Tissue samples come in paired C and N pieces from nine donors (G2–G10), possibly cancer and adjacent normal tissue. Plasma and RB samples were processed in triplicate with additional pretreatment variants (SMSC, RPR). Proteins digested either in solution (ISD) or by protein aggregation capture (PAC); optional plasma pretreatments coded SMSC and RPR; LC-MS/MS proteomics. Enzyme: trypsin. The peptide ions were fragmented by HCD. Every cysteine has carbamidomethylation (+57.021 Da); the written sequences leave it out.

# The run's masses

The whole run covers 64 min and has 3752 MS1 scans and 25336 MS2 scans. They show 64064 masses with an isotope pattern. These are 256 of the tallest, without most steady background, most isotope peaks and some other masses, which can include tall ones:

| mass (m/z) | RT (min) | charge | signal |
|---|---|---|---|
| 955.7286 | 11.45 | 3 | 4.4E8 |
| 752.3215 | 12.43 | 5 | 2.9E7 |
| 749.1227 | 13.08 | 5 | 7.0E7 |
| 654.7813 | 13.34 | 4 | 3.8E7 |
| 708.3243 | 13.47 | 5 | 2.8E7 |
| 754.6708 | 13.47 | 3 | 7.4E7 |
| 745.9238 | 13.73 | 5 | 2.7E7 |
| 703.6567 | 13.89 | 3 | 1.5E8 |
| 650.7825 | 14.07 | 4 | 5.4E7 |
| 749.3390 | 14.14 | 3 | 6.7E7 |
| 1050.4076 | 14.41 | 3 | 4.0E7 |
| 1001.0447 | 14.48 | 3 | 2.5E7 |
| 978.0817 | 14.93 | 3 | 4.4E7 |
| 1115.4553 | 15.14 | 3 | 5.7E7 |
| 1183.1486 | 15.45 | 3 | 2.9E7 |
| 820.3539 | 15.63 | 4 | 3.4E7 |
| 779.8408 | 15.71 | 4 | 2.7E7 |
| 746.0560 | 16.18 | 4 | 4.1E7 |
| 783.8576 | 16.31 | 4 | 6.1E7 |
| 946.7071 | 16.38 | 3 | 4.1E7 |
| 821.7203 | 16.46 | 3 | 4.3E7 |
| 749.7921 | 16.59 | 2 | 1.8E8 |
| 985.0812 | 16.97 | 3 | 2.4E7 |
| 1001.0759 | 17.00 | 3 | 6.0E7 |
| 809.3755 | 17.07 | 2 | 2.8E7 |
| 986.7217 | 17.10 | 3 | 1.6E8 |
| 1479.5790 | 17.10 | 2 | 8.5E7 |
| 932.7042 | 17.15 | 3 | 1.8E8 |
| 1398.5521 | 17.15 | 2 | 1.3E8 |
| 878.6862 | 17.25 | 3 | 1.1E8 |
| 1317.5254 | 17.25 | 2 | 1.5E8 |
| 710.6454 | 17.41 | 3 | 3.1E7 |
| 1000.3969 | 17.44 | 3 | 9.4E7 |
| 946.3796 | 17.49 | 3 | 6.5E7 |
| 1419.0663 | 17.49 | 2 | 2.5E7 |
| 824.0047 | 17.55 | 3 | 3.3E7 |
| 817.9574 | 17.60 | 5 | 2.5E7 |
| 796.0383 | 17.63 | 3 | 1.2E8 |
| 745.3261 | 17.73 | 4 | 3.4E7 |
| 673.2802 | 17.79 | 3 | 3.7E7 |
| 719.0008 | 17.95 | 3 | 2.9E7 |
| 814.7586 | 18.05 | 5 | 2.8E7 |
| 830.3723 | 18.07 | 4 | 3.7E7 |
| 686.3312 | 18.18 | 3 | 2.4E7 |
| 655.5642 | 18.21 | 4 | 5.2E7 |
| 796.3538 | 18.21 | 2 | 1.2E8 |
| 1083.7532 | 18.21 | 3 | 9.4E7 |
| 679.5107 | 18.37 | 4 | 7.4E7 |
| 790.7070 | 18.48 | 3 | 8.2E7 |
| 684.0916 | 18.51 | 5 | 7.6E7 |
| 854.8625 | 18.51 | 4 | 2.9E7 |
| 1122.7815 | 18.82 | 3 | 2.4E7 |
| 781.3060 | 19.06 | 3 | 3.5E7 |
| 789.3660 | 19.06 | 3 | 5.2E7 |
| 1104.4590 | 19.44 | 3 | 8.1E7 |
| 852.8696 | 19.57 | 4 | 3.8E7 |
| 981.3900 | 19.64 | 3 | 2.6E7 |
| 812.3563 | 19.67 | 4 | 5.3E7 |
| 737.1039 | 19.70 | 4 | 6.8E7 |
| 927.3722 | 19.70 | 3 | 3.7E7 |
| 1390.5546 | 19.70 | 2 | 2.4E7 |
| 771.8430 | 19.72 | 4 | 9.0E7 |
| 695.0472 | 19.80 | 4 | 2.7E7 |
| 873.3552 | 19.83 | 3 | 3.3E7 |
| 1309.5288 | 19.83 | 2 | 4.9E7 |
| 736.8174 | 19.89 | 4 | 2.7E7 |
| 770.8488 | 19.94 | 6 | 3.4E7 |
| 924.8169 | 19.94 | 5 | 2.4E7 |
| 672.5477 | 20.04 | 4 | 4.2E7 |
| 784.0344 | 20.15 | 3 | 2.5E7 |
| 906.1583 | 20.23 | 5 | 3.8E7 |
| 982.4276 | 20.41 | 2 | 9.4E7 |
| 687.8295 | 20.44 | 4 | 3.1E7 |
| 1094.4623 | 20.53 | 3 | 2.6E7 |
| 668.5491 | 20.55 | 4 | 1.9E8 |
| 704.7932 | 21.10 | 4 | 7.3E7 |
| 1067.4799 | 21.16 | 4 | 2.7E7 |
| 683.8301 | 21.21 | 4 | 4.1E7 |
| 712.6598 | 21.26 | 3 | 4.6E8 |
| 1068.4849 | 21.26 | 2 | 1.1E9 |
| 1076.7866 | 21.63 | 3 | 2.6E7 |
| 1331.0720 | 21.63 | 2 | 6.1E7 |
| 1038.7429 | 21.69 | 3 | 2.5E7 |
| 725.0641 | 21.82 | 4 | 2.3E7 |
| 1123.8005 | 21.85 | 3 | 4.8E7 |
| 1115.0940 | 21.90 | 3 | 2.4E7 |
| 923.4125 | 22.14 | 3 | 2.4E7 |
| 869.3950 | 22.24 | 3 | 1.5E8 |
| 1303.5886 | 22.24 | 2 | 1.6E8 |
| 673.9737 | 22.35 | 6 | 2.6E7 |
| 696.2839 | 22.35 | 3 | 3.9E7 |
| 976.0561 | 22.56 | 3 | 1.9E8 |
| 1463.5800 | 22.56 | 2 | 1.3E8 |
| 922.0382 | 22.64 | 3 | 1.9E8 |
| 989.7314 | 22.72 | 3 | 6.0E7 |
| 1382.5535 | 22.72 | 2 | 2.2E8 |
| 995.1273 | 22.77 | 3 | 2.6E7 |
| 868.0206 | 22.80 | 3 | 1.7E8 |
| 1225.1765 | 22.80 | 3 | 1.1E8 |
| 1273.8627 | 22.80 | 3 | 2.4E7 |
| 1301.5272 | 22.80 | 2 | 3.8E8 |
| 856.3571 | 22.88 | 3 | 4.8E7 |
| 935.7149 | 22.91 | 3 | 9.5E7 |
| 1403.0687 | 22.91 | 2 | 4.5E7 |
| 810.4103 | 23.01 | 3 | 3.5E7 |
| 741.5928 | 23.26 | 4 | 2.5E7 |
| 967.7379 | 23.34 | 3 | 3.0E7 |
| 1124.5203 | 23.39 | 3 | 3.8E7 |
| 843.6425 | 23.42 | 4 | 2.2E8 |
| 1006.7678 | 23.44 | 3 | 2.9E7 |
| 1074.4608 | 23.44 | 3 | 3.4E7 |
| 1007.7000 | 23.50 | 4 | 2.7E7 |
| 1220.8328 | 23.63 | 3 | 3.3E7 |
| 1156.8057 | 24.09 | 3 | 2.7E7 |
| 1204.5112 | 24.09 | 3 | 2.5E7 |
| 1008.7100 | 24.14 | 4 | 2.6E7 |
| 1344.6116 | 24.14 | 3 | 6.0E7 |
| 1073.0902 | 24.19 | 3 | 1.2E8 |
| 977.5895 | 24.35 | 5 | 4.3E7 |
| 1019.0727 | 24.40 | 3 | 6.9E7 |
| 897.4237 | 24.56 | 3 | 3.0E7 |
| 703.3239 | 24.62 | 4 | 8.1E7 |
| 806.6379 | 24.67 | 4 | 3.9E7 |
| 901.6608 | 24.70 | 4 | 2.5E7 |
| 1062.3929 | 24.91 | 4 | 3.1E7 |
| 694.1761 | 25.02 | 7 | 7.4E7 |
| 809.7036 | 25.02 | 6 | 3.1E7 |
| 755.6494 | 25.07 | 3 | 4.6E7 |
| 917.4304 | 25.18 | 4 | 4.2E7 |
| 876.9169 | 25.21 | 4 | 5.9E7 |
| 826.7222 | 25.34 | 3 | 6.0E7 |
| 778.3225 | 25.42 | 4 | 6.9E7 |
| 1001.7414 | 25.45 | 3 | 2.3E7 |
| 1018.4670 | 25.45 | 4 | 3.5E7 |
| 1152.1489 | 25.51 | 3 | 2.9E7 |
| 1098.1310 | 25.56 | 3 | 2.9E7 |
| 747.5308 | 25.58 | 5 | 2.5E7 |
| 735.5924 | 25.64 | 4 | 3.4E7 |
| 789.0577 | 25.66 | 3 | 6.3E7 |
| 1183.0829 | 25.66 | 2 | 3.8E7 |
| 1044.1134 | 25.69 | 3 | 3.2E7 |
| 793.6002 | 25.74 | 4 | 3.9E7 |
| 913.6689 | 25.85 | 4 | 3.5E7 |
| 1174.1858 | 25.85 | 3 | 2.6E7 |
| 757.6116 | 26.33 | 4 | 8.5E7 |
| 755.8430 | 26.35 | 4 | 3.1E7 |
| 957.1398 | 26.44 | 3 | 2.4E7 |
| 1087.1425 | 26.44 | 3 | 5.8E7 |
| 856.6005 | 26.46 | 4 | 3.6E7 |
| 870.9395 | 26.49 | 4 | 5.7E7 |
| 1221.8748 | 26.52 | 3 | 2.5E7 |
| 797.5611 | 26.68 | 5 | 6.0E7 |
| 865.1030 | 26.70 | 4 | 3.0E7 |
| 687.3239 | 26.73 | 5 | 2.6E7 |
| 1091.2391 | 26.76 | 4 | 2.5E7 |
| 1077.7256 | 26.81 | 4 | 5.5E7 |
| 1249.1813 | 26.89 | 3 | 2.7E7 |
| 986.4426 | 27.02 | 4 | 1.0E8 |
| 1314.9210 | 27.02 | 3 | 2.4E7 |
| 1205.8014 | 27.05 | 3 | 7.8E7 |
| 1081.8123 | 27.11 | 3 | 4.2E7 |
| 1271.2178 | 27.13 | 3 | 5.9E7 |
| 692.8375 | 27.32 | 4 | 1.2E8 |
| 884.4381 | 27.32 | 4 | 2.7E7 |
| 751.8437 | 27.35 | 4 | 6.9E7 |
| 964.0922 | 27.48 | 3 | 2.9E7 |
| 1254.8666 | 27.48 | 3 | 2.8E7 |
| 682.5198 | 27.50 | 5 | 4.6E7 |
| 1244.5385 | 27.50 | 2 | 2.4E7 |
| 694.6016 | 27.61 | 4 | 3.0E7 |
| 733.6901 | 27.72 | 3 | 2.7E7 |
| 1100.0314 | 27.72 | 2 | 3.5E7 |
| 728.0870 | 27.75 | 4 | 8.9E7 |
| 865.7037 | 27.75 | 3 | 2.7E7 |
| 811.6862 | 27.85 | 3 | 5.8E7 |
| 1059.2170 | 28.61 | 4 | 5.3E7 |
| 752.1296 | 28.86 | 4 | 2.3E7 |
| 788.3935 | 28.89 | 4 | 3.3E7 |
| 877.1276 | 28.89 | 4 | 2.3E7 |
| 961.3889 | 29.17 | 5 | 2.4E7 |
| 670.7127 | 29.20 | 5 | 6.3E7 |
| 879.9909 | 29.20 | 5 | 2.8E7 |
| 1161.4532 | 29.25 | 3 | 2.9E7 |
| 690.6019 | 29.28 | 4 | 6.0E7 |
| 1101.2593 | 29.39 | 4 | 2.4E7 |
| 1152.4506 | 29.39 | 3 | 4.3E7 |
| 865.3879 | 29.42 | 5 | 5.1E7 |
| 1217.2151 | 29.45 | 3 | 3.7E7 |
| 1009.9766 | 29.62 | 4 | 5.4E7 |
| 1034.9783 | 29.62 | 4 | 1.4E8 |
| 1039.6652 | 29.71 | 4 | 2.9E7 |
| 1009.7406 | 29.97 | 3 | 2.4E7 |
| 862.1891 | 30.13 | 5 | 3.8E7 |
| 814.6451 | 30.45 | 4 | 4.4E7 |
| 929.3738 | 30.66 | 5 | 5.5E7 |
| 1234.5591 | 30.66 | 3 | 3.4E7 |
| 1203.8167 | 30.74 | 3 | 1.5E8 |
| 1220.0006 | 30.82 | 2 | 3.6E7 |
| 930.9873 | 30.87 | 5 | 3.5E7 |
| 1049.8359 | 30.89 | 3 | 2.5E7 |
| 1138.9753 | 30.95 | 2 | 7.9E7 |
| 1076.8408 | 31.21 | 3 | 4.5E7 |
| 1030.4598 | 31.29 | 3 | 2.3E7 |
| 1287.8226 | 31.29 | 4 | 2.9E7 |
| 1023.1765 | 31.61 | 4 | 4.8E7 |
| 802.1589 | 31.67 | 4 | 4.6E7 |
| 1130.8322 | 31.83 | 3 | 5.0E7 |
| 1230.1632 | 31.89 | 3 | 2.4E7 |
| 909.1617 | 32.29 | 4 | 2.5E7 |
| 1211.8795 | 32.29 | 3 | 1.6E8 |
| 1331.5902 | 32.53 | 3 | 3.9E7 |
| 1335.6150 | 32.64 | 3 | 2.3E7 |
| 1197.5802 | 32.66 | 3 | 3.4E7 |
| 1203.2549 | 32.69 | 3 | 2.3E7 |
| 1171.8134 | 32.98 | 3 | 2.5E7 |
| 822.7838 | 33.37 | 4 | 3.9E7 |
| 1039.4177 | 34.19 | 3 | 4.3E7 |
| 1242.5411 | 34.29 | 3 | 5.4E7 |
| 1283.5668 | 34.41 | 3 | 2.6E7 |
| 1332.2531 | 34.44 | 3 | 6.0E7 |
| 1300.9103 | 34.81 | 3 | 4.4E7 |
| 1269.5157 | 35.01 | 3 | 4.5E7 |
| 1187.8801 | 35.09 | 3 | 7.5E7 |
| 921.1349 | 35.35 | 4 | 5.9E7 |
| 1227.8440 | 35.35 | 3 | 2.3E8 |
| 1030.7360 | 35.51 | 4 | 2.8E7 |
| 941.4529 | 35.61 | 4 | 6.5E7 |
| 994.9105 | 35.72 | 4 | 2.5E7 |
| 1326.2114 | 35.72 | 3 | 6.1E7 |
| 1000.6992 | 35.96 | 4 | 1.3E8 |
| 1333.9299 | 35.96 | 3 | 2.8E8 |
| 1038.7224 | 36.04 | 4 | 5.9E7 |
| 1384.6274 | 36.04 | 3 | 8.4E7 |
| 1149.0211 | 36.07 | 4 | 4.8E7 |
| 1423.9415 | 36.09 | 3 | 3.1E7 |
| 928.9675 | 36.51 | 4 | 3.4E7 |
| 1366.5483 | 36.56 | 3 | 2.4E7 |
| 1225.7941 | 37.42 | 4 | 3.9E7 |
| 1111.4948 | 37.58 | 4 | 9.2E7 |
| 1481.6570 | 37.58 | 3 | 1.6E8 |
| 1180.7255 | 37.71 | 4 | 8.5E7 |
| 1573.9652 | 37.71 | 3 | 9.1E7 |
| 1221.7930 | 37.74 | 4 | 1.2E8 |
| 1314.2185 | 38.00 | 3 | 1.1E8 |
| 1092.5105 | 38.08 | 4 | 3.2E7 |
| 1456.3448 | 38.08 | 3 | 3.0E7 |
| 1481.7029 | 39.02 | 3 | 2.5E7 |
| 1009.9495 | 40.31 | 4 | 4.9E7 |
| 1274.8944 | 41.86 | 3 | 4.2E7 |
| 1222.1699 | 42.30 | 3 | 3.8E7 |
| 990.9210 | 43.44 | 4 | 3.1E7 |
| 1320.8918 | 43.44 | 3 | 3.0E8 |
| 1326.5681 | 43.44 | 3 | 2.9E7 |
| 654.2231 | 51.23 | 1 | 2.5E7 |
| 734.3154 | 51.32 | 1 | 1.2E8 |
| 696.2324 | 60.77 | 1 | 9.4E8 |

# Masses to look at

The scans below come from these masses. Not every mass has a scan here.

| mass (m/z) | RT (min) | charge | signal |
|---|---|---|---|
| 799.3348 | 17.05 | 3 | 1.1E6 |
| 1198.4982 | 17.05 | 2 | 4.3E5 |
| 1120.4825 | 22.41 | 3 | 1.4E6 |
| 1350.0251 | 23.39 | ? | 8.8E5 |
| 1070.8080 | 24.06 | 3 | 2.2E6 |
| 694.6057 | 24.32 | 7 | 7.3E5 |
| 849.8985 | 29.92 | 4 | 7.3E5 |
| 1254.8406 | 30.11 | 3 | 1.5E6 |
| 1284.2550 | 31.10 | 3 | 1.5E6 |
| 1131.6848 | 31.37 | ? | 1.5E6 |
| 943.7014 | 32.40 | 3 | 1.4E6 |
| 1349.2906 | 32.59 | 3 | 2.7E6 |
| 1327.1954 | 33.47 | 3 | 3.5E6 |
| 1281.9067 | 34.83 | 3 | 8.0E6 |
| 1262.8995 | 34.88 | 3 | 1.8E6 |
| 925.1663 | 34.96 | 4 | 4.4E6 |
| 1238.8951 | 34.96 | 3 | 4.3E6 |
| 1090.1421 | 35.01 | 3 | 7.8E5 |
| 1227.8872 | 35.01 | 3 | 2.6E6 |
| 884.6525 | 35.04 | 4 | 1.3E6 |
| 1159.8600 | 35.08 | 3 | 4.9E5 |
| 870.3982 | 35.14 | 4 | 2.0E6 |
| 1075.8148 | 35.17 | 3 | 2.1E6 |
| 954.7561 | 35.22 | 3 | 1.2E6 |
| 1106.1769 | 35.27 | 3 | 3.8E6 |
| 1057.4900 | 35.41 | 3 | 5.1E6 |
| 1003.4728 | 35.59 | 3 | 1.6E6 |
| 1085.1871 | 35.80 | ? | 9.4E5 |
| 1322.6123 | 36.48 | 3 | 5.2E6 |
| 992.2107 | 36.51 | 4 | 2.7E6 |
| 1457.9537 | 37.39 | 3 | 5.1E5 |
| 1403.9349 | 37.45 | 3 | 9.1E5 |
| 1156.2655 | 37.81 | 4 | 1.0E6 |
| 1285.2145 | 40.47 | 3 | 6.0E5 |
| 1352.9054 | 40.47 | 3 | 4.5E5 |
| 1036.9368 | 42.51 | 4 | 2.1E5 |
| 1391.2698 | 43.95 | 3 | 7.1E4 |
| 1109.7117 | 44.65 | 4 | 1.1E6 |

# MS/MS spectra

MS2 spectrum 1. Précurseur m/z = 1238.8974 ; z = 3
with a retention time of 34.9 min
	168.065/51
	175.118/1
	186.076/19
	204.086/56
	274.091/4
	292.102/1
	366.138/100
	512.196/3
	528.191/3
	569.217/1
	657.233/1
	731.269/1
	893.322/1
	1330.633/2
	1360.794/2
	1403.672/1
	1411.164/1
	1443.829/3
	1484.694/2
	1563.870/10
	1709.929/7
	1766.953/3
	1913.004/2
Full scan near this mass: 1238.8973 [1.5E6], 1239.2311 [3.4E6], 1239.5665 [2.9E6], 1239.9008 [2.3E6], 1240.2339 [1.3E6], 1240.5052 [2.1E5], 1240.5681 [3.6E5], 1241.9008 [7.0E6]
Sequence: not identified

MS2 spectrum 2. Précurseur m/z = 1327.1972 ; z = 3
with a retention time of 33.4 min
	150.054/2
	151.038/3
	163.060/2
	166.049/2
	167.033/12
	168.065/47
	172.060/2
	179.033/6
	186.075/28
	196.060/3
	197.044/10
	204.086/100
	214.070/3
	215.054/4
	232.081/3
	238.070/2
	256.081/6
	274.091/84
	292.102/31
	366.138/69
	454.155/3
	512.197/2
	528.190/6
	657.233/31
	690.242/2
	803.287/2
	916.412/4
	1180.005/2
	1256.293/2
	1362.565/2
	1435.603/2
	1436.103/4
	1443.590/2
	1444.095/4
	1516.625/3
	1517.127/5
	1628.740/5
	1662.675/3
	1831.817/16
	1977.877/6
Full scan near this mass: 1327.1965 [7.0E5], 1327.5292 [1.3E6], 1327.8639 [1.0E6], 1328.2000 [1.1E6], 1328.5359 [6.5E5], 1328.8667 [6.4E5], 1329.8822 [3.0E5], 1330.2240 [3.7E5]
Sequence: not identified

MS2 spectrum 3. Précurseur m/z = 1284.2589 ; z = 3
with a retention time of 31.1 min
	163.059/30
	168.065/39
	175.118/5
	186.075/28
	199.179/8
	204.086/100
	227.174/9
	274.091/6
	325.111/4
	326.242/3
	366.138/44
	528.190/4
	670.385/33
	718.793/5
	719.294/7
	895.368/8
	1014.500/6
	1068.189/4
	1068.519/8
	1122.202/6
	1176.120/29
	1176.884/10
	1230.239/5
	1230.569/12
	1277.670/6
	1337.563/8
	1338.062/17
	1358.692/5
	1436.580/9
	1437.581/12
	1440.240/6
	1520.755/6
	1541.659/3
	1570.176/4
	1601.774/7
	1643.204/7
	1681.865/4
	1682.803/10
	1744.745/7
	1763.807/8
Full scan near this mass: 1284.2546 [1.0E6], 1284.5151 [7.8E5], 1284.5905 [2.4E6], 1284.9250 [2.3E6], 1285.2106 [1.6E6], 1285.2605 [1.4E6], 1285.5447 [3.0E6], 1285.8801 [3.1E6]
Sequence: IIVPLNNRENISDPTSPLR carrying about 1703 Da of N-glycan of unsettled composition
Probability correct: 90%
Explained peaks:
oxonium HexNAc: 204.086
oxonium HexHexNAc: 366.138
oxonium HexNAc-2H2O: 168.065
y6: 670.385
Y1++: 1176.120
oxonium HexNAc-H2O: 186.075
b2: 227.174
a2: 199.179
Y5++: 1520.755
Y2++: 1277.670
y1: 175.118
Y3++: 1358.692
oxonium Hex2HexNAc: 528.190
b3: 326.242

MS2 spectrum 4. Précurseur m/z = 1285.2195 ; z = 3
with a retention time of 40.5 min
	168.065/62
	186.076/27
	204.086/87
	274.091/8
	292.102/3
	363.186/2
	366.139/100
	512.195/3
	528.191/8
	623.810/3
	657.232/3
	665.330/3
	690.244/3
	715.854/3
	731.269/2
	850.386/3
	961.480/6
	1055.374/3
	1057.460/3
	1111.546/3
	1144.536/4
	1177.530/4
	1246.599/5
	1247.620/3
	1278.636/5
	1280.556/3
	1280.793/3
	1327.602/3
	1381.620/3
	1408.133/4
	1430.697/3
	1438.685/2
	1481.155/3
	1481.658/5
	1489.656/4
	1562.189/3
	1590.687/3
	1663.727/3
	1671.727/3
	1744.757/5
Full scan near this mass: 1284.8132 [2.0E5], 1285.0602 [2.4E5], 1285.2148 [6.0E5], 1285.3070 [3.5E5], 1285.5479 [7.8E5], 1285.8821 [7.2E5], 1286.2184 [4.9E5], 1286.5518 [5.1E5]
Sequence: no peptide assigned

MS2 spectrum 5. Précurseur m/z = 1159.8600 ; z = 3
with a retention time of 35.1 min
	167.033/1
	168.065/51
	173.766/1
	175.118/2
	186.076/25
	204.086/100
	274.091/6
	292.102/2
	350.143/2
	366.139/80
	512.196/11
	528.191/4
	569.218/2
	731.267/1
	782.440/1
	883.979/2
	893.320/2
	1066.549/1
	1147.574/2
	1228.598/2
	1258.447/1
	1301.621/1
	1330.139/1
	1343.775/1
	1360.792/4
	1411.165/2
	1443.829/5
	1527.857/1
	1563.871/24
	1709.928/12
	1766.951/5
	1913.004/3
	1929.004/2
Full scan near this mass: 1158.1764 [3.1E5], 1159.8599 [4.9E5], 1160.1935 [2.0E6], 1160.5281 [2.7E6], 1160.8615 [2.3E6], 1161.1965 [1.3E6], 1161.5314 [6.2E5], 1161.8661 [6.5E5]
Sequence: unidentified

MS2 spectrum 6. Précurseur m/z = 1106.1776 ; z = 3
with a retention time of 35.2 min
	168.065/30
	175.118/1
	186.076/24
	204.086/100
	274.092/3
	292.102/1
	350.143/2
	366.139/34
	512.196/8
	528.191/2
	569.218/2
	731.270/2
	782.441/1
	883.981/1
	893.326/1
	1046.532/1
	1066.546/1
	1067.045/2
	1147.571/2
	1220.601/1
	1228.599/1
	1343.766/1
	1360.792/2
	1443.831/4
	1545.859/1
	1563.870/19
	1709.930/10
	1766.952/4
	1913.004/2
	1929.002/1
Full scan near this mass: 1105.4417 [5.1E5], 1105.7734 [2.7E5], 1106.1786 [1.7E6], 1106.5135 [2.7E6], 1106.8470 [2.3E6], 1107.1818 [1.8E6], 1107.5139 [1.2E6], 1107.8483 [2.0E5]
Sequence: unidentified

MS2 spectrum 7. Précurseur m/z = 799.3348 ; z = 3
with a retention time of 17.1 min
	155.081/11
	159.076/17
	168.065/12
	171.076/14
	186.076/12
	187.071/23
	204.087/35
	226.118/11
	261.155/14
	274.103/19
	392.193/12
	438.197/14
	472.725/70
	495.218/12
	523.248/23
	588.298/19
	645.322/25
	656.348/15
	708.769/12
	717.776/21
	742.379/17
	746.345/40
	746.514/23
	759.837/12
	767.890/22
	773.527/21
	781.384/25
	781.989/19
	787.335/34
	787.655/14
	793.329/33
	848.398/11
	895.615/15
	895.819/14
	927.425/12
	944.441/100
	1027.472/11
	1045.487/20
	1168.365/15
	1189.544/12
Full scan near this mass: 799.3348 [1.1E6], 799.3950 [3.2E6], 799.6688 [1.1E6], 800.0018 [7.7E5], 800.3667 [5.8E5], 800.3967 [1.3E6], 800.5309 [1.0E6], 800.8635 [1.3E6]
Sequence: GESMNTEESNQGSTPSDQQQNK
Probability correct: 90%
Explained peaks:
y8: 944.441
y8++: 472.725
precursor-H2O+++: 793.329
y9++: 523.248
b2: 187.071
y9: 1045.487
b3: 274.103
a2: 159.076
y2: 261.155
y11: 1189.544
y14++: 759.837
y9-H2O: 1027.472

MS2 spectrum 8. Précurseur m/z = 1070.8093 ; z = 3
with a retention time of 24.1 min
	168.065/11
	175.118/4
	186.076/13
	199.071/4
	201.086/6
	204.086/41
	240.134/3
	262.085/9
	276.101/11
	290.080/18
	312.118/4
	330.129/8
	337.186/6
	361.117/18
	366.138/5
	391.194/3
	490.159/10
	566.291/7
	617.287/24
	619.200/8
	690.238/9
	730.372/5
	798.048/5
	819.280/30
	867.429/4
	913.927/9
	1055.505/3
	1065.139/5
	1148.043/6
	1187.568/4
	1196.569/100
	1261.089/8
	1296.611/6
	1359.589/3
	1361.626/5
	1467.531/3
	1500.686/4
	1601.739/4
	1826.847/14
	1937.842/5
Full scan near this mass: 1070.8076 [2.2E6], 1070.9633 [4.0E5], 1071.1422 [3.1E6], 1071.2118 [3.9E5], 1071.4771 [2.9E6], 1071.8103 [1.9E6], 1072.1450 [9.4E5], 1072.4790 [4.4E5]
Sequence: CEAEEAEPPAATQPQTSETQTSHLPESER
Probability correct: 99%
Explained peaks:
y22++: 1196.569
b7: 819.280
y5: 617.287
b3: 361.117
b2: 290.080
y16: 1826.847
b4: 490.159
b6: 690.238
y16++: 913.927
a2: 262.085
internal-EAE: 330.129
b5: 619.200
y23++: 1261.089
internal-PPAATQ: 566.291
y21++: 1148.043
internal-EA: 201.086
internal-PPAA: 337.186
y24++: 1296.611
y6: 730.372
precursor-NH3+++: 1065.139
y22-H2O++: 1187.568
y1: 175.118
y7: 867.429
internal-EAE-H2O: 312.118
y13: 1500.686
y14: 1601.739
internal-PAA: 240.134
y3: 391.194
y9: 1055.505

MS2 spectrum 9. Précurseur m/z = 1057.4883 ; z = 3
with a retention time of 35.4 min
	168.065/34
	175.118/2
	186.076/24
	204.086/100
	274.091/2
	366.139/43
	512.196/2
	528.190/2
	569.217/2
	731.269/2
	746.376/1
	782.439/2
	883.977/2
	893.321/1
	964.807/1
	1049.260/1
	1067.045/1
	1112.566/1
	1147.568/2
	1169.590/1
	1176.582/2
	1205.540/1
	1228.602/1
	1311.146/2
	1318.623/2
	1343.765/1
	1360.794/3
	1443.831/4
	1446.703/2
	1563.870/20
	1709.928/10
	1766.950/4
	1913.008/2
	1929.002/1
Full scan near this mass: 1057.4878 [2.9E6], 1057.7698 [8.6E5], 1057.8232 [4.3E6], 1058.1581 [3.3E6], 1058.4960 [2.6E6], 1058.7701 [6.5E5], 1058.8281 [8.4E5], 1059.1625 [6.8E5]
Sequence: unidentified

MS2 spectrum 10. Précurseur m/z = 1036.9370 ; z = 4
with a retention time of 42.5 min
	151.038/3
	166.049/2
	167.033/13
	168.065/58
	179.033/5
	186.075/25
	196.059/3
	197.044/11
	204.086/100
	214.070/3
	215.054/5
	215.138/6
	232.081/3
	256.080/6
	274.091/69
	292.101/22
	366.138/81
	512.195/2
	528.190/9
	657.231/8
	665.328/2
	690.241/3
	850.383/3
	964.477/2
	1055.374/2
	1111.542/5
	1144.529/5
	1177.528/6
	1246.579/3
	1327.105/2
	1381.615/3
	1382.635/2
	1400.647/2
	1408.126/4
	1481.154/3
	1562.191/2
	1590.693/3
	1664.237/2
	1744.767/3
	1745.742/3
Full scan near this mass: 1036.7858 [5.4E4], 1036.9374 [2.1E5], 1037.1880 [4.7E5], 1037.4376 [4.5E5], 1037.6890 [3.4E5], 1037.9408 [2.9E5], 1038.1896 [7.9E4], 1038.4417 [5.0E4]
Sequence: unassigned

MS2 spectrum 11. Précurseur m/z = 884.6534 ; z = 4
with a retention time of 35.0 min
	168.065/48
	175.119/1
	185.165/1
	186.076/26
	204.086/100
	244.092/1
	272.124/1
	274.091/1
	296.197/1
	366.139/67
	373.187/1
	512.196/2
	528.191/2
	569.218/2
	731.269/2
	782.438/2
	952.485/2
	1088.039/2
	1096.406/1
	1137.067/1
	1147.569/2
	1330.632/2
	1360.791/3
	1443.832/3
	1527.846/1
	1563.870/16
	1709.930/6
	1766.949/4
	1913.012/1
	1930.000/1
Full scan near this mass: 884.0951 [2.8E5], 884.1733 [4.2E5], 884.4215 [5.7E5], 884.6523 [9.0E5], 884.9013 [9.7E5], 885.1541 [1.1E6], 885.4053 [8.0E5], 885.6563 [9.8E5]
Sequence: none found

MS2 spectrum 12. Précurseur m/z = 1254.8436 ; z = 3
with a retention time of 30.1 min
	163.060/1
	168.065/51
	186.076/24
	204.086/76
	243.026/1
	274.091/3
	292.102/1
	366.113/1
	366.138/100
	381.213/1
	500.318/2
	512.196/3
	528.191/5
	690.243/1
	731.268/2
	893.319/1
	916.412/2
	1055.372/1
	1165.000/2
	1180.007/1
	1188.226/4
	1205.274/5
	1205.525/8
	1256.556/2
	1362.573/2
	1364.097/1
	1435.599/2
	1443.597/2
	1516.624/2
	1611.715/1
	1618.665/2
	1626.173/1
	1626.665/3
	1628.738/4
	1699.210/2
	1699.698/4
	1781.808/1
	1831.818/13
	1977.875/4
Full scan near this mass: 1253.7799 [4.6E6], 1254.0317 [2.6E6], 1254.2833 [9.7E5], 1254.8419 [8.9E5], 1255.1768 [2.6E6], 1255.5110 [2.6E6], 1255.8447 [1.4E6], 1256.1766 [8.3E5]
Sequence: unknown

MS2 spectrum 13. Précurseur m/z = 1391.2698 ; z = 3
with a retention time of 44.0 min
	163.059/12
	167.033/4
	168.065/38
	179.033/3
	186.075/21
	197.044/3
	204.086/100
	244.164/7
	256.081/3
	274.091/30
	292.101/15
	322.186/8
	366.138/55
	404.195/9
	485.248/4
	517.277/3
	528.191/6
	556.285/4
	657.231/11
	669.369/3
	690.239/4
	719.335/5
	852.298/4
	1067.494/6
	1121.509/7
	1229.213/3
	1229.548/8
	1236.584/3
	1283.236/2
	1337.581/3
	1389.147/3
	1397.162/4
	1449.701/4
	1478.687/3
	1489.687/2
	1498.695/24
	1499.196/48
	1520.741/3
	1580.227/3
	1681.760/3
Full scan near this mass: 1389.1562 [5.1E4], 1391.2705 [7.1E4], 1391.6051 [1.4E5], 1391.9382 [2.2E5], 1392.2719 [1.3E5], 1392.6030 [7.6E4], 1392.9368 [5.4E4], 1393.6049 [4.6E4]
Sequence: AIHYALNCCGLAGGVEQFISDICPK with an N-glycan of about 1378 Da, composition not settled
Probability correct: 90%
Explained peaks:
oxonium HexNAc: 204.086
oxonium HexHexNAc: 366.138
Y1++ isotope: 1499.196
oxonium HexNAc-2H2O: 168.065
Y1++: 1498.695
oxonium HexNAc-H2O: 186.075
y3: 404.195
Y5+++ isotope: 1229.548
b3: 322.186
y2: 244.164
oxonium Hex2HexNAc: 528.191
y6: 719.335
Y0++: 1397.162
b4: 485.248
b5: 556.285
y13: 1449.701
y14: 1520.741
b6: 669.369
Y5+++: 1229.213
y10: 1236.584
y4: 517.277

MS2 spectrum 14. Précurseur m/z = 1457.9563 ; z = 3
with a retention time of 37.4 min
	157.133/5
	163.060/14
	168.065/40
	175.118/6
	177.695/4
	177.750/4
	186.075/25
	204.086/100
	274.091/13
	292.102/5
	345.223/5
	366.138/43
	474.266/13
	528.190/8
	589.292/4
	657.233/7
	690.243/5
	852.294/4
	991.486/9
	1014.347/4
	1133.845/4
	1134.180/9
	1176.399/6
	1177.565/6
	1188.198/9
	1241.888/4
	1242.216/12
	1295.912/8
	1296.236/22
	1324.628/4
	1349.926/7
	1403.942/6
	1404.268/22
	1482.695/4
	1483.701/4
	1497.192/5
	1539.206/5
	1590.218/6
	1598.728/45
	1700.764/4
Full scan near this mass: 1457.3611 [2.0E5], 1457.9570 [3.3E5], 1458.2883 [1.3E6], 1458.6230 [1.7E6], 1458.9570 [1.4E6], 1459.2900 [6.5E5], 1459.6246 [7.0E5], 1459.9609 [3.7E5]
Sequence: AINQGNYGWQAGNHSAFWGMTLDEGIR with an N-glycan of about 1378 Da, composition not settled
Probability correct: 90%
Explained peaks:
oxonium HexNAc: 204.086
oxonium HexHexNAc: 366.138
oxonium HexNAc-2H2O: 168.065
oxonium HexNAc-H2O: 186.075
y4: 474.266
Y4+++ isotope: 1242.216
y9: 991.486
Y2+++ isotope: 1134.180
oxonium Hex2HexNAc: 528.190
y1: 175.118
y10: 1177.565
a2: 157.133
Y0++: 1497.192
y3: 345.223
y13 isotope: 1483.701
y13: 1482.695
y11: 1324.628
Y2+++: 1133.845
Y4+++: 1241.888
y5: 589.292

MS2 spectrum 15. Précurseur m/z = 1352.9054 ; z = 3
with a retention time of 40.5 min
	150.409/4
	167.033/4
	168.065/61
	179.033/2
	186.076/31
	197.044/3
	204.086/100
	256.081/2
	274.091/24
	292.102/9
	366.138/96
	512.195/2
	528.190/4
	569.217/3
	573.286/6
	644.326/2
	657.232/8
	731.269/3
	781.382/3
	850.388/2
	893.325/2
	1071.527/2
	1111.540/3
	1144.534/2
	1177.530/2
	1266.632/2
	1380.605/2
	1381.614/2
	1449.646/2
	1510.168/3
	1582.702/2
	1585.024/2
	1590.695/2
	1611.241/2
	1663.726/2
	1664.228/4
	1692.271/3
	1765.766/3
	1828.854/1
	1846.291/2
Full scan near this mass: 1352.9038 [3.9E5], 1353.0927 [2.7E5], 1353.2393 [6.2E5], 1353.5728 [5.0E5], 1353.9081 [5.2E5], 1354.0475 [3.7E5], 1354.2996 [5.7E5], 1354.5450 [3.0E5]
Sequence: not identified

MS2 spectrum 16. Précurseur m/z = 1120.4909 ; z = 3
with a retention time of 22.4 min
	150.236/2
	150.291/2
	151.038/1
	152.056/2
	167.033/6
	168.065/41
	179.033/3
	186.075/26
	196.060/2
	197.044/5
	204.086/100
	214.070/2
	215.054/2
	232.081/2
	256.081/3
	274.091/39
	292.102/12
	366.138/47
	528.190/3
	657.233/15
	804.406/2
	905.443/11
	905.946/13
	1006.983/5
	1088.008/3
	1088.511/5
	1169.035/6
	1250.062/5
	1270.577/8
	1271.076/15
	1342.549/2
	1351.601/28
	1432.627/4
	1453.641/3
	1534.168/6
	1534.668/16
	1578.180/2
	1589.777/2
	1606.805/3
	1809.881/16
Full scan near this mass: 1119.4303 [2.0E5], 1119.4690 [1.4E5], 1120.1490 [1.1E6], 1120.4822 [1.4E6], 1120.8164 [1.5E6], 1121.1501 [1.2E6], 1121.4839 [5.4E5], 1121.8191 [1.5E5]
Sequence: unidentified

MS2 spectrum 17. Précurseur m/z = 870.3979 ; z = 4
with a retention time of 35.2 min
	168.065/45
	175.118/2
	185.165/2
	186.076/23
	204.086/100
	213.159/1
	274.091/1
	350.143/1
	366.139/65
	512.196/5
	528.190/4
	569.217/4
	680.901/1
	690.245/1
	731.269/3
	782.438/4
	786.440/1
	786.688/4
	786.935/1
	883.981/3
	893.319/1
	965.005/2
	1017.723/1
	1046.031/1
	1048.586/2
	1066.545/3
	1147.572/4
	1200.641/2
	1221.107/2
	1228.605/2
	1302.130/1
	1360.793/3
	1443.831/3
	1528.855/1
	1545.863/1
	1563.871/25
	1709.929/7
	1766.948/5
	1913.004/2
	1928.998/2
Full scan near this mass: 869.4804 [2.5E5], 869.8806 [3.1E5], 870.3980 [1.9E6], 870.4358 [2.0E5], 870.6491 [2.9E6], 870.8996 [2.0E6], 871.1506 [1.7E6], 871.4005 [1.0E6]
Sequence: no peptide assigned

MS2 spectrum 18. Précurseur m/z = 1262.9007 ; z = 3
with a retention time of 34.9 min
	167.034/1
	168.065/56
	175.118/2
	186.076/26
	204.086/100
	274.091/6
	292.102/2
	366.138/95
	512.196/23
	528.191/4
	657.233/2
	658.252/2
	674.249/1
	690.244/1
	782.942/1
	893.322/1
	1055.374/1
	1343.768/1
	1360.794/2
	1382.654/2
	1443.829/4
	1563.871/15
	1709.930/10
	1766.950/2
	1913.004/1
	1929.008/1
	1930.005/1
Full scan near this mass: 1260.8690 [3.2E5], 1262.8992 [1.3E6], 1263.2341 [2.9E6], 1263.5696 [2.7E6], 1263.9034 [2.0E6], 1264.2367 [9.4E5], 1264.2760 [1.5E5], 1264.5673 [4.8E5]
Sequence: no confident match

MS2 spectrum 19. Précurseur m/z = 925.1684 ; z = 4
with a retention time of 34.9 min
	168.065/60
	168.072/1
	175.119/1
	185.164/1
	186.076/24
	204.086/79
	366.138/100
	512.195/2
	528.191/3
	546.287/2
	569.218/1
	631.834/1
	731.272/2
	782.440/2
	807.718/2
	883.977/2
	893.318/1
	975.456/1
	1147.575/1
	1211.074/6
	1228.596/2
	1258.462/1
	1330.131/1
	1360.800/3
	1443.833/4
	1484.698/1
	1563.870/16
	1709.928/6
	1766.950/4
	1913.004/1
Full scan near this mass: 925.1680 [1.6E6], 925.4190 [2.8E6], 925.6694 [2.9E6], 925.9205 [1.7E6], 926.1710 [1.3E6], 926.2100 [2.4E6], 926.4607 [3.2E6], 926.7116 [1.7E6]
Sequence: unassigned

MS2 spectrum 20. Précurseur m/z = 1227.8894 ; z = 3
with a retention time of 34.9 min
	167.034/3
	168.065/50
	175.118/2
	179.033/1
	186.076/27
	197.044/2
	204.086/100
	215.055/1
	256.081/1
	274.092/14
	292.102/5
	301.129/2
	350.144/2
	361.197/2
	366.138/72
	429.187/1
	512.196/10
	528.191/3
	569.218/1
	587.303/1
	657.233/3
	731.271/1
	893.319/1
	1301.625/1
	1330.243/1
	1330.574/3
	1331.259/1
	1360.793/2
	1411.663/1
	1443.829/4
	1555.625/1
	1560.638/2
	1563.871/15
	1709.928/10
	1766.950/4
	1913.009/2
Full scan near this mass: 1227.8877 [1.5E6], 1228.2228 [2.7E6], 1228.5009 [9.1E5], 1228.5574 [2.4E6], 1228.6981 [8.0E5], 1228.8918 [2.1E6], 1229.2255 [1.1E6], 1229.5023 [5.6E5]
Sequence: no reliable match

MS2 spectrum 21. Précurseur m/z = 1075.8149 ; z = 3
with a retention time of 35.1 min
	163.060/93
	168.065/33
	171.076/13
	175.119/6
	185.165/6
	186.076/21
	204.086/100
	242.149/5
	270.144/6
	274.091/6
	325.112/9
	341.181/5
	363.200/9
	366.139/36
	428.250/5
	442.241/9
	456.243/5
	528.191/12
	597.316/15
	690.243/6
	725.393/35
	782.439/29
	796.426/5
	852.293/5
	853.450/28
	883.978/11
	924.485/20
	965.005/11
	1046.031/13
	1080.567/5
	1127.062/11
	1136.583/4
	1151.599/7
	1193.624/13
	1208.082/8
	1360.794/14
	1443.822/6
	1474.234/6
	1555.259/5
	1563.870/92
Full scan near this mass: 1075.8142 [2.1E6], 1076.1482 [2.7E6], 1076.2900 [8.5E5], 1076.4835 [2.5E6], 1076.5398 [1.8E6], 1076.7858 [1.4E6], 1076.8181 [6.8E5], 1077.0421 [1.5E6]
Sequence: unknown

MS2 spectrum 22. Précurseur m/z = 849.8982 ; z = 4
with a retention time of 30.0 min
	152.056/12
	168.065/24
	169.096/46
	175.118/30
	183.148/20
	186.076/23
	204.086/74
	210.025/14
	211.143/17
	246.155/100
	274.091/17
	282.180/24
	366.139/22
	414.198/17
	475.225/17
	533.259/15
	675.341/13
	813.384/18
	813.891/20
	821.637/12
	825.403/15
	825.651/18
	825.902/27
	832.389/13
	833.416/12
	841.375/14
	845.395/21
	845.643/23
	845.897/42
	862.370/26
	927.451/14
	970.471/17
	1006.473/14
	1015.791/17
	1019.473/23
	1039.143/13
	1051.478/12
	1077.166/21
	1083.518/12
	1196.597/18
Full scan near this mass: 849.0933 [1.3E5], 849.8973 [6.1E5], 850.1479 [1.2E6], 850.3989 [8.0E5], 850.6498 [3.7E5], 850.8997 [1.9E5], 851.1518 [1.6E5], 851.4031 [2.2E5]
Sequence: APLASFNHSSALYSNLSGHRGS(+79.97)QTGTSIGGDAR
Probability correct: 35%
Runners-up: APLASFNHSSALYSNLS(+79.97)GHRGSQTGTSIGGDAR, probability 25%; APLASFNHSSALYSNLSGHRGSQT(+79.97)GTSIGGDAR, probability 20%
These differ only in where the modification sits.
Explained peaks for the leading candidate:
y2: 246.155
b2: 169.096
precursor-NH3++++ isotope: 845.897
y1: 175.118
precursor-H3PO4++++ 2nd isotope: 825.902
y17++: 862.370
b3: 282.180
precursor-NH3++++: 845.643
precursor-H2O++++: 845.395
internal-PL-CO: 183.148
y17-H3PO4++ isotope: 813.891
y17-H3PO4++: 813.384
b12: 1196.597
precursor-H3PO4++++ isotope: 825.651
y5: 475.225
internal-PL: 211.143
y20-H3PO4++: 970.471
precursor-H3PO4++++: 825.403
b11-H2O++: 533.259
y7: 675.341
y30+++: 1039.143
y9: 833.416
b11: 1083.518

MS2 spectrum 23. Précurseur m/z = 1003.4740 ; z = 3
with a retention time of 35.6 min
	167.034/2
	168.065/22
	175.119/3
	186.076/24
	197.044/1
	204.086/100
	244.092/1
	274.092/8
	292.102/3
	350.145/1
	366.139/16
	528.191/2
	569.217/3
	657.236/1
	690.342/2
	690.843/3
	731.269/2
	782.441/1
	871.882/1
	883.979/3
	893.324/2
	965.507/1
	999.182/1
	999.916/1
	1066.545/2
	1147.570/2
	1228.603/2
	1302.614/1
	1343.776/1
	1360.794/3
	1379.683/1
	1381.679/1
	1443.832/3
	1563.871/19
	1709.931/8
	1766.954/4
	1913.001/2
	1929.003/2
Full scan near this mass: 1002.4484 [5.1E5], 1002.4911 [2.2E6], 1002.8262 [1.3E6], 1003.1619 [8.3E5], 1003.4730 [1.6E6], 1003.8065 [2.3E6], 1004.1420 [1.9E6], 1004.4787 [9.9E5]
Sequence: unknown

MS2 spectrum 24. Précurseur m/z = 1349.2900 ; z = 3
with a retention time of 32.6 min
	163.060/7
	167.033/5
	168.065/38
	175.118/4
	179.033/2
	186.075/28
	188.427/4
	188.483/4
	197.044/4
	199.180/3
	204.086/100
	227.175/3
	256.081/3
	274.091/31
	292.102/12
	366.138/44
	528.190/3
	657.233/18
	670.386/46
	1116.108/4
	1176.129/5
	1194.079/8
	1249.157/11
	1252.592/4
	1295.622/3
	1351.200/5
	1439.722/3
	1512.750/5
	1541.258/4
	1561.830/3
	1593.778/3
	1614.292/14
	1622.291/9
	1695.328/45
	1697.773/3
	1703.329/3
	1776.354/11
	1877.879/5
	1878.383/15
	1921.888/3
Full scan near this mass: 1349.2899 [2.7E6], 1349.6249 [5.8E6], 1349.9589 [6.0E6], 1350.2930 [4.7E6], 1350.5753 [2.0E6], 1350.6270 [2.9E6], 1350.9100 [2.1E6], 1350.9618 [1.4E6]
Sequence: no confident match

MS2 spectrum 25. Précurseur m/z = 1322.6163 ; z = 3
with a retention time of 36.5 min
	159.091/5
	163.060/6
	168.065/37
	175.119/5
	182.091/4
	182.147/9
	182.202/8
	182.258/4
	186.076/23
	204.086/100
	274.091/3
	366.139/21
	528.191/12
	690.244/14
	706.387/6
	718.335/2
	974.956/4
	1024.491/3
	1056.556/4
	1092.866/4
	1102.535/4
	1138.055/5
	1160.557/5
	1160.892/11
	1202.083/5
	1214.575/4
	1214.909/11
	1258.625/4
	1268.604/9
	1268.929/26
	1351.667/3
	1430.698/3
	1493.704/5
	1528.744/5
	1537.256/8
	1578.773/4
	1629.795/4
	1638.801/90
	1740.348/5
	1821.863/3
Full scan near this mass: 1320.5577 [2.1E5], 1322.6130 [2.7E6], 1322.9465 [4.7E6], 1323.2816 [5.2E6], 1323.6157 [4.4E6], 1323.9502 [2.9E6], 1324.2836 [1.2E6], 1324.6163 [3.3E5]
Sequence: VN(+892.32)GTWLQAGVVSWGEGCAQPNRPGIYTR
Probability correct: 90%
Explained peaks:
oxonium HexNAc: 204.086
Y1++: 1638.801
oxonium HexNAc-2H2O: 168.065
Y4+++ isotope: 1268.929
oxonium HexNAc-H2O: 186.076
oxonium HexHexNAc: 366.139
oxonium Hex2HexNAc: 528.191
Y2+++ isotope: 1160.892
Y3+++ isotope: 1214.909
Y4+++: 1268.604
Y0++: 1537.256
y6: 706.387
y1: 175.119
imm(W): 159.091
Y2++: 1740.348
y21++: 1138.055
y22++: 1202.083
Y2+++: 1160.557
y20++: 1102.535
Y3+++: 1214.575
Y1+++: 1092.866
y9-NH3: 1056.556
y23++: 1258.625
y17++: 974.956
y26++: 1430.698
y18++: 1024.491
y24++: 1351.667

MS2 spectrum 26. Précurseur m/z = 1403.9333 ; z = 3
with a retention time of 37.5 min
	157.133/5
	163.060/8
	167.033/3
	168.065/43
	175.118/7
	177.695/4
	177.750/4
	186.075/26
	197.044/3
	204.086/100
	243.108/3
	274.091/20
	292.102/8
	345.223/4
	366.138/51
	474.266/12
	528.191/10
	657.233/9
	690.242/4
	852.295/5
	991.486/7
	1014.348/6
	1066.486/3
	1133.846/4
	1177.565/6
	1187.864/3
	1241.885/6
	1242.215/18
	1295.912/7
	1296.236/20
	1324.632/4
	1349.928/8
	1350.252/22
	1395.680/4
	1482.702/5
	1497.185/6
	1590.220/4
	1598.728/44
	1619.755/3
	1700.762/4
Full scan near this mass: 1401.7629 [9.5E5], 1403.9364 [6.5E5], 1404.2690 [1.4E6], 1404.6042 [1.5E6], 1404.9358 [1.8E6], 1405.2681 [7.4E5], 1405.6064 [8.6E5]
Sequence: AINQGNYGWQAGNHSAFWGMTLDEGIR carrying about 1216 Da of N-glycan of unsettled composition
Probability correct: 90%
Explained peaks:
oxonium HexNAc: 204.086
oxonium HexHexNAc: 366.138
oxonium HexNAc-2H2O: 168.065
oxonium HexNAc-H2O: 186.075
Y4+++ isotope: 1242.215
y4: 474.266
oxonium Hex2HexNAc: 528.191
y9: 991.486
y1: 175.118
Y0++: 1497.185
Y4+++: 1241.885
y10: 1177.565
y13: 1482.702
a2: 157.133
y3: 345.223
y11: 1324.632
y12: 1395.680
Y2+++: 1133.846
Y3+++: 1187.864
y14: 1619.755
internal-NQ: 243.108

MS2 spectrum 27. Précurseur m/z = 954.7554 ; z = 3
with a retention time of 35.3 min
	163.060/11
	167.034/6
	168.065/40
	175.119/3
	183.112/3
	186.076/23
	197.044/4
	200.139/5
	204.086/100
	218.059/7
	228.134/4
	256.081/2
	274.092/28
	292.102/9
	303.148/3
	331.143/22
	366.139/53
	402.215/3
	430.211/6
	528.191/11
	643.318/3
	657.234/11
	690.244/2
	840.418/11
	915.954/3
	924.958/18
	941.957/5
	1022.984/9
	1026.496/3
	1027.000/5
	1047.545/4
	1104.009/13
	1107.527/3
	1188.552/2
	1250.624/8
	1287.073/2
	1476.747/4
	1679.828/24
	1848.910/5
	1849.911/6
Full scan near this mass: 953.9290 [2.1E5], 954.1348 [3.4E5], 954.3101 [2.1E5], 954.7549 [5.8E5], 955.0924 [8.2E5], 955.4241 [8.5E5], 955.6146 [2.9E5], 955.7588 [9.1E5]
Sequence: QVLSYGQNLSFSFR carrying about 1216 Da of N-glycan of unsettled composition
Probability correct: 90%
Explained peaks:
oxonium HexNAc: 204.086
oxonium HexHexNAc: 366.139
oxonium HexNAc-2H2O: 168.065
oxonium HexNAc-H2O: 186.076
Y1++: 924.958
oxonium Hex2HexNAc: 528.191
Y1 isotope: 1849.911
Y1: 1848.910
a2: 200.139
Y2++ isotope: 1027.000
b2: 228.134
y5: 643.318
Y2++: 1026.496
Y3++: 1107.527
y1: 175.119
Y4++: 1188.552

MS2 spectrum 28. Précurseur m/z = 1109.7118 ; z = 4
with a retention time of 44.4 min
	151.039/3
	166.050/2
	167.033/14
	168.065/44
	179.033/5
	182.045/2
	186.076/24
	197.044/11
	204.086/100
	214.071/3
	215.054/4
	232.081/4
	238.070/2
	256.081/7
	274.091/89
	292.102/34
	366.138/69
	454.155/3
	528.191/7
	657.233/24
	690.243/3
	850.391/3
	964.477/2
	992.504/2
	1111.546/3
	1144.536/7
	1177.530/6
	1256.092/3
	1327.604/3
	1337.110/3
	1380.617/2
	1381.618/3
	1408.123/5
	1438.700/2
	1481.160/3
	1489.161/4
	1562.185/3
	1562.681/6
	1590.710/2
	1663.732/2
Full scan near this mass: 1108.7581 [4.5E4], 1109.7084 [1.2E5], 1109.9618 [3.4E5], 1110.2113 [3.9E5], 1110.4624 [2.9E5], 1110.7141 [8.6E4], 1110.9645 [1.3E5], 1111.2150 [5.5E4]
Sequence: no reliable match

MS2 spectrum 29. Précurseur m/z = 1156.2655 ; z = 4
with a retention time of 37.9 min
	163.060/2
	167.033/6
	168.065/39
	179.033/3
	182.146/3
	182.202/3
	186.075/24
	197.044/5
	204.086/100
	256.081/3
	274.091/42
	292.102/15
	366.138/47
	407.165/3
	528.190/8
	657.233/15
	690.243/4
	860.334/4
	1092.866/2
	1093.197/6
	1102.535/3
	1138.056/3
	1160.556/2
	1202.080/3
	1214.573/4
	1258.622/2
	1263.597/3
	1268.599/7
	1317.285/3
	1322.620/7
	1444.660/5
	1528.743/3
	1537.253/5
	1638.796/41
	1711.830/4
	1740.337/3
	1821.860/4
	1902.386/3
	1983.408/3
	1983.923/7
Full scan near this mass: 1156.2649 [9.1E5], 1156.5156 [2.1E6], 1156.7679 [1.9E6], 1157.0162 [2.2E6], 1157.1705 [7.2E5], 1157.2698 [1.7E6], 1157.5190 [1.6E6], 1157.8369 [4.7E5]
Sequence: unassigned

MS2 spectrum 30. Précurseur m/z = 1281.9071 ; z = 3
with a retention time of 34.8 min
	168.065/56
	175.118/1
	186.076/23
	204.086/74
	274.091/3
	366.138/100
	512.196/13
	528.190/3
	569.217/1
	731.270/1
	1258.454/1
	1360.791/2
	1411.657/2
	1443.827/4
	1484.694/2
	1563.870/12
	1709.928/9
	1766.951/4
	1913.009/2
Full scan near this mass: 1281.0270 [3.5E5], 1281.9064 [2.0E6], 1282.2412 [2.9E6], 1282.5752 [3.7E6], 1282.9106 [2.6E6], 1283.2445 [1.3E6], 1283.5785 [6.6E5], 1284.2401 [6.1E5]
Sequence: not identified

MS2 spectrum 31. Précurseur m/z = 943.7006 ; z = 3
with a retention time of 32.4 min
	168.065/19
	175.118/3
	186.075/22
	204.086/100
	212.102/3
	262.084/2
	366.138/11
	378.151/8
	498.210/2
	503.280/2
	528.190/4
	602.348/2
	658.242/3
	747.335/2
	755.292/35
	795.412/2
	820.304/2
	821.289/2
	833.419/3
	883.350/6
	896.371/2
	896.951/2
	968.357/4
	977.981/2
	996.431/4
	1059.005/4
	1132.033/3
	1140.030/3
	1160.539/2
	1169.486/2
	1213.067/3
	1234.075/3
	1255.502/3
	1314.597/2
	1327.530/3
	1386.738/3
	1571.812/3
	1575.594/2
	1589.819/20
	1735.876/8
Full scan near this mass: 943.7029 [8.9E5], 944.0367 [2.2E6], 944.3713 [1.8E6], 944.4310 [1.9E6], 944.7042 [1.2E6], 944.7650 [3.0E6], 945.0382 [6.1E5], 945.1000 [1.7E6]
Sequence: TGSCCGPTFSSLSCGGGCLQPCCYR
Probability correct: 90%
Explained peaks:
y5: 755.292
y5++: 378.151
y6: 883.350
b9: 968.357
y7: 996.431
y1: 175.118
y11: 1327.530
b12: 1255.502
y4: 658.242
b8: 821.289
y3: 498.210

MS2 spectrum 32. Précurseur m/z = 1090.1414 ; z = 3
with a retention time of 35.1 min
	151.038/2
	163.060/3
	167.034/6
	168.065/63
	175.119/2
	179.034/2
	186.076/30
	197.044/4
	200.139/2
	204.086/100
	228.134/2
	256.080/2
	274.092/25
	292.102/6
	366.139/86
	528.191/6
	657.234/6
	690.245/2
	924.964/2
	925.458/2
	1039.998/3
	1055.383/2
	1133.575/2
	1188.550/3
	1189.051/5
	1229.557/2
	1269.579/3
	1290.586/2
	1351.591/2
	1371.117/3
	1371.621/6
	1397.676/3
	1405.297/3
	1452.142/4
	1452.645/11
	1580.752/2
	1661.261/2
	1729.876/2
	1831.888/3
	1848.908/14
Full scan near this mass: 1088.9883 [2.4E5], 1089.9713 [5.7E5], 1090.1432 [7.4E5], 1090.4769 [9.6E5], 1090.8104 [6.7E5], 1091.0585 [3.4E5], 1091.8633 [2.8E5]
Sequence: unidentified

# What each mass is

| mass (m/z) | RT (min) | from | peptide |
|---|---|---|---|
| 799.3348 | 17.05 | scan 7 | GESMNTEESNQGSTPSDQQQNK |
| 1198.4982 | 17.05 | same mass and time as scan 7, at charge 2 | GESMNTEESNQGSTPSDQQQNK |
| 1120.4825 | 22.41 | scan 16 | unlabelled |
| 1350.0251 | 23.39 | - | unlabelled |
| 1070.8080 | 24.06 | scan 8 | CEAEEAEPPAATQPQTSETQTSHLPESER |
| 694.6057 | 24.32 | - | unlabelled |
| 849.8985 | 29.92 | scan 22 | APLASFNHSSALYSNLSGHRGS(+79.97)QTGTSIGGDAR (site uncertain) |
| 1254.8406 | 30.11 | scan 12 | unlabelled |
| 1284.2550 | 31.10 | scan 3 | IIVPLNNRENISDPTSPLR carrying about 1703 Da of N-glycan of unsettled composition |
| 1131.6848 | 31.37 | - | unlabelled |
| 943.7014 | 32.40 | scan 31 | TGSCCGPTFSSLSCGGGCLQPCCYR |
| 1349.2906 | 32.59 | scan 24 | unlabelled |
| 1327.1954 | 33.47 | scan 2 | unlabelled |
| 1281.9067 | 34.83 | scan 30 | unlabelled |
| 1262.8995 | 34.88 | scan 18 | unlabelled |
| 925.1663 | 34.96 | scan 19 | unlabelled |
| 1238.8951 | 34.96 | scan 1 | unlabelled |
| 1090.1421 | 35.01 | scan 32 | unlabelled |
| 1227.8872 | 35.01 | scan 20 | unlabelled |
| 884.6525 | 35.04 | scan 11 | unlabelled |
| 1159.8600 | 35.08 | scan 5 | unlabelled |
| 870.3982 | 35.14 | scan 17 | unlabelled |
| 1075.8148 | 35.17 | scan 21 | unlabelled |
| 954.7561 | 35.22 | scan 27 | QVLSYGQNLSFSFR carrying about 1216 Da of N-glycan of unsettled composition |
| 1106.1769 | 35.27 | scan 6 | unlabelled |
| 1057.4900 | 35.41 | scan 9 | unlabelled |
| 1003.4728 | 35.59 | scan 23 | unlabelled |
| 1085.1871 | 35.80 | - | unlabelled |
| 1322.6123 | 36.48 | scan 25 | VN(+892.32)GTWLQAGVVSWGEGCAQPNRPGIYTR |
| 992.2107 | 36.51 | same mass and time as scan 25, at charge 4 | VN(+892.32)GTWLQAGVVSWGEGCAQPNRPGIYTR |
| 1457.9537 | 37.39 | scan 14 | AINQGNYGWQAGNHSAFWGMTLDEGIR with an N-glycan of about 1378 Da, composition not settled |
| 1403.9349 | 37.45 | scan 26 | AINQGNYGWQAGNHSAFWGMTLDEGIR with an N-glycan of about 1216 Da, composition not settled |
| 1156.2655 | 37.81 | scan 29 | unlabelled |
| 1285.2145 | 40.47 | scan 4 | unlabelled |
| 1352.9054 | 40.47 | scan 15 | unlabelled |
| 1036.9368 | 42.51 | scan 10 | unlabelled |
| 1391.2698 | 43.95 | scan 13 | AIHYALNCCGLAGGVEQFISDICPK with an N-glycan of about 1378 Da, composition not settled |
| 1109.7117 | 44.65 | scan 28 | unlabelled |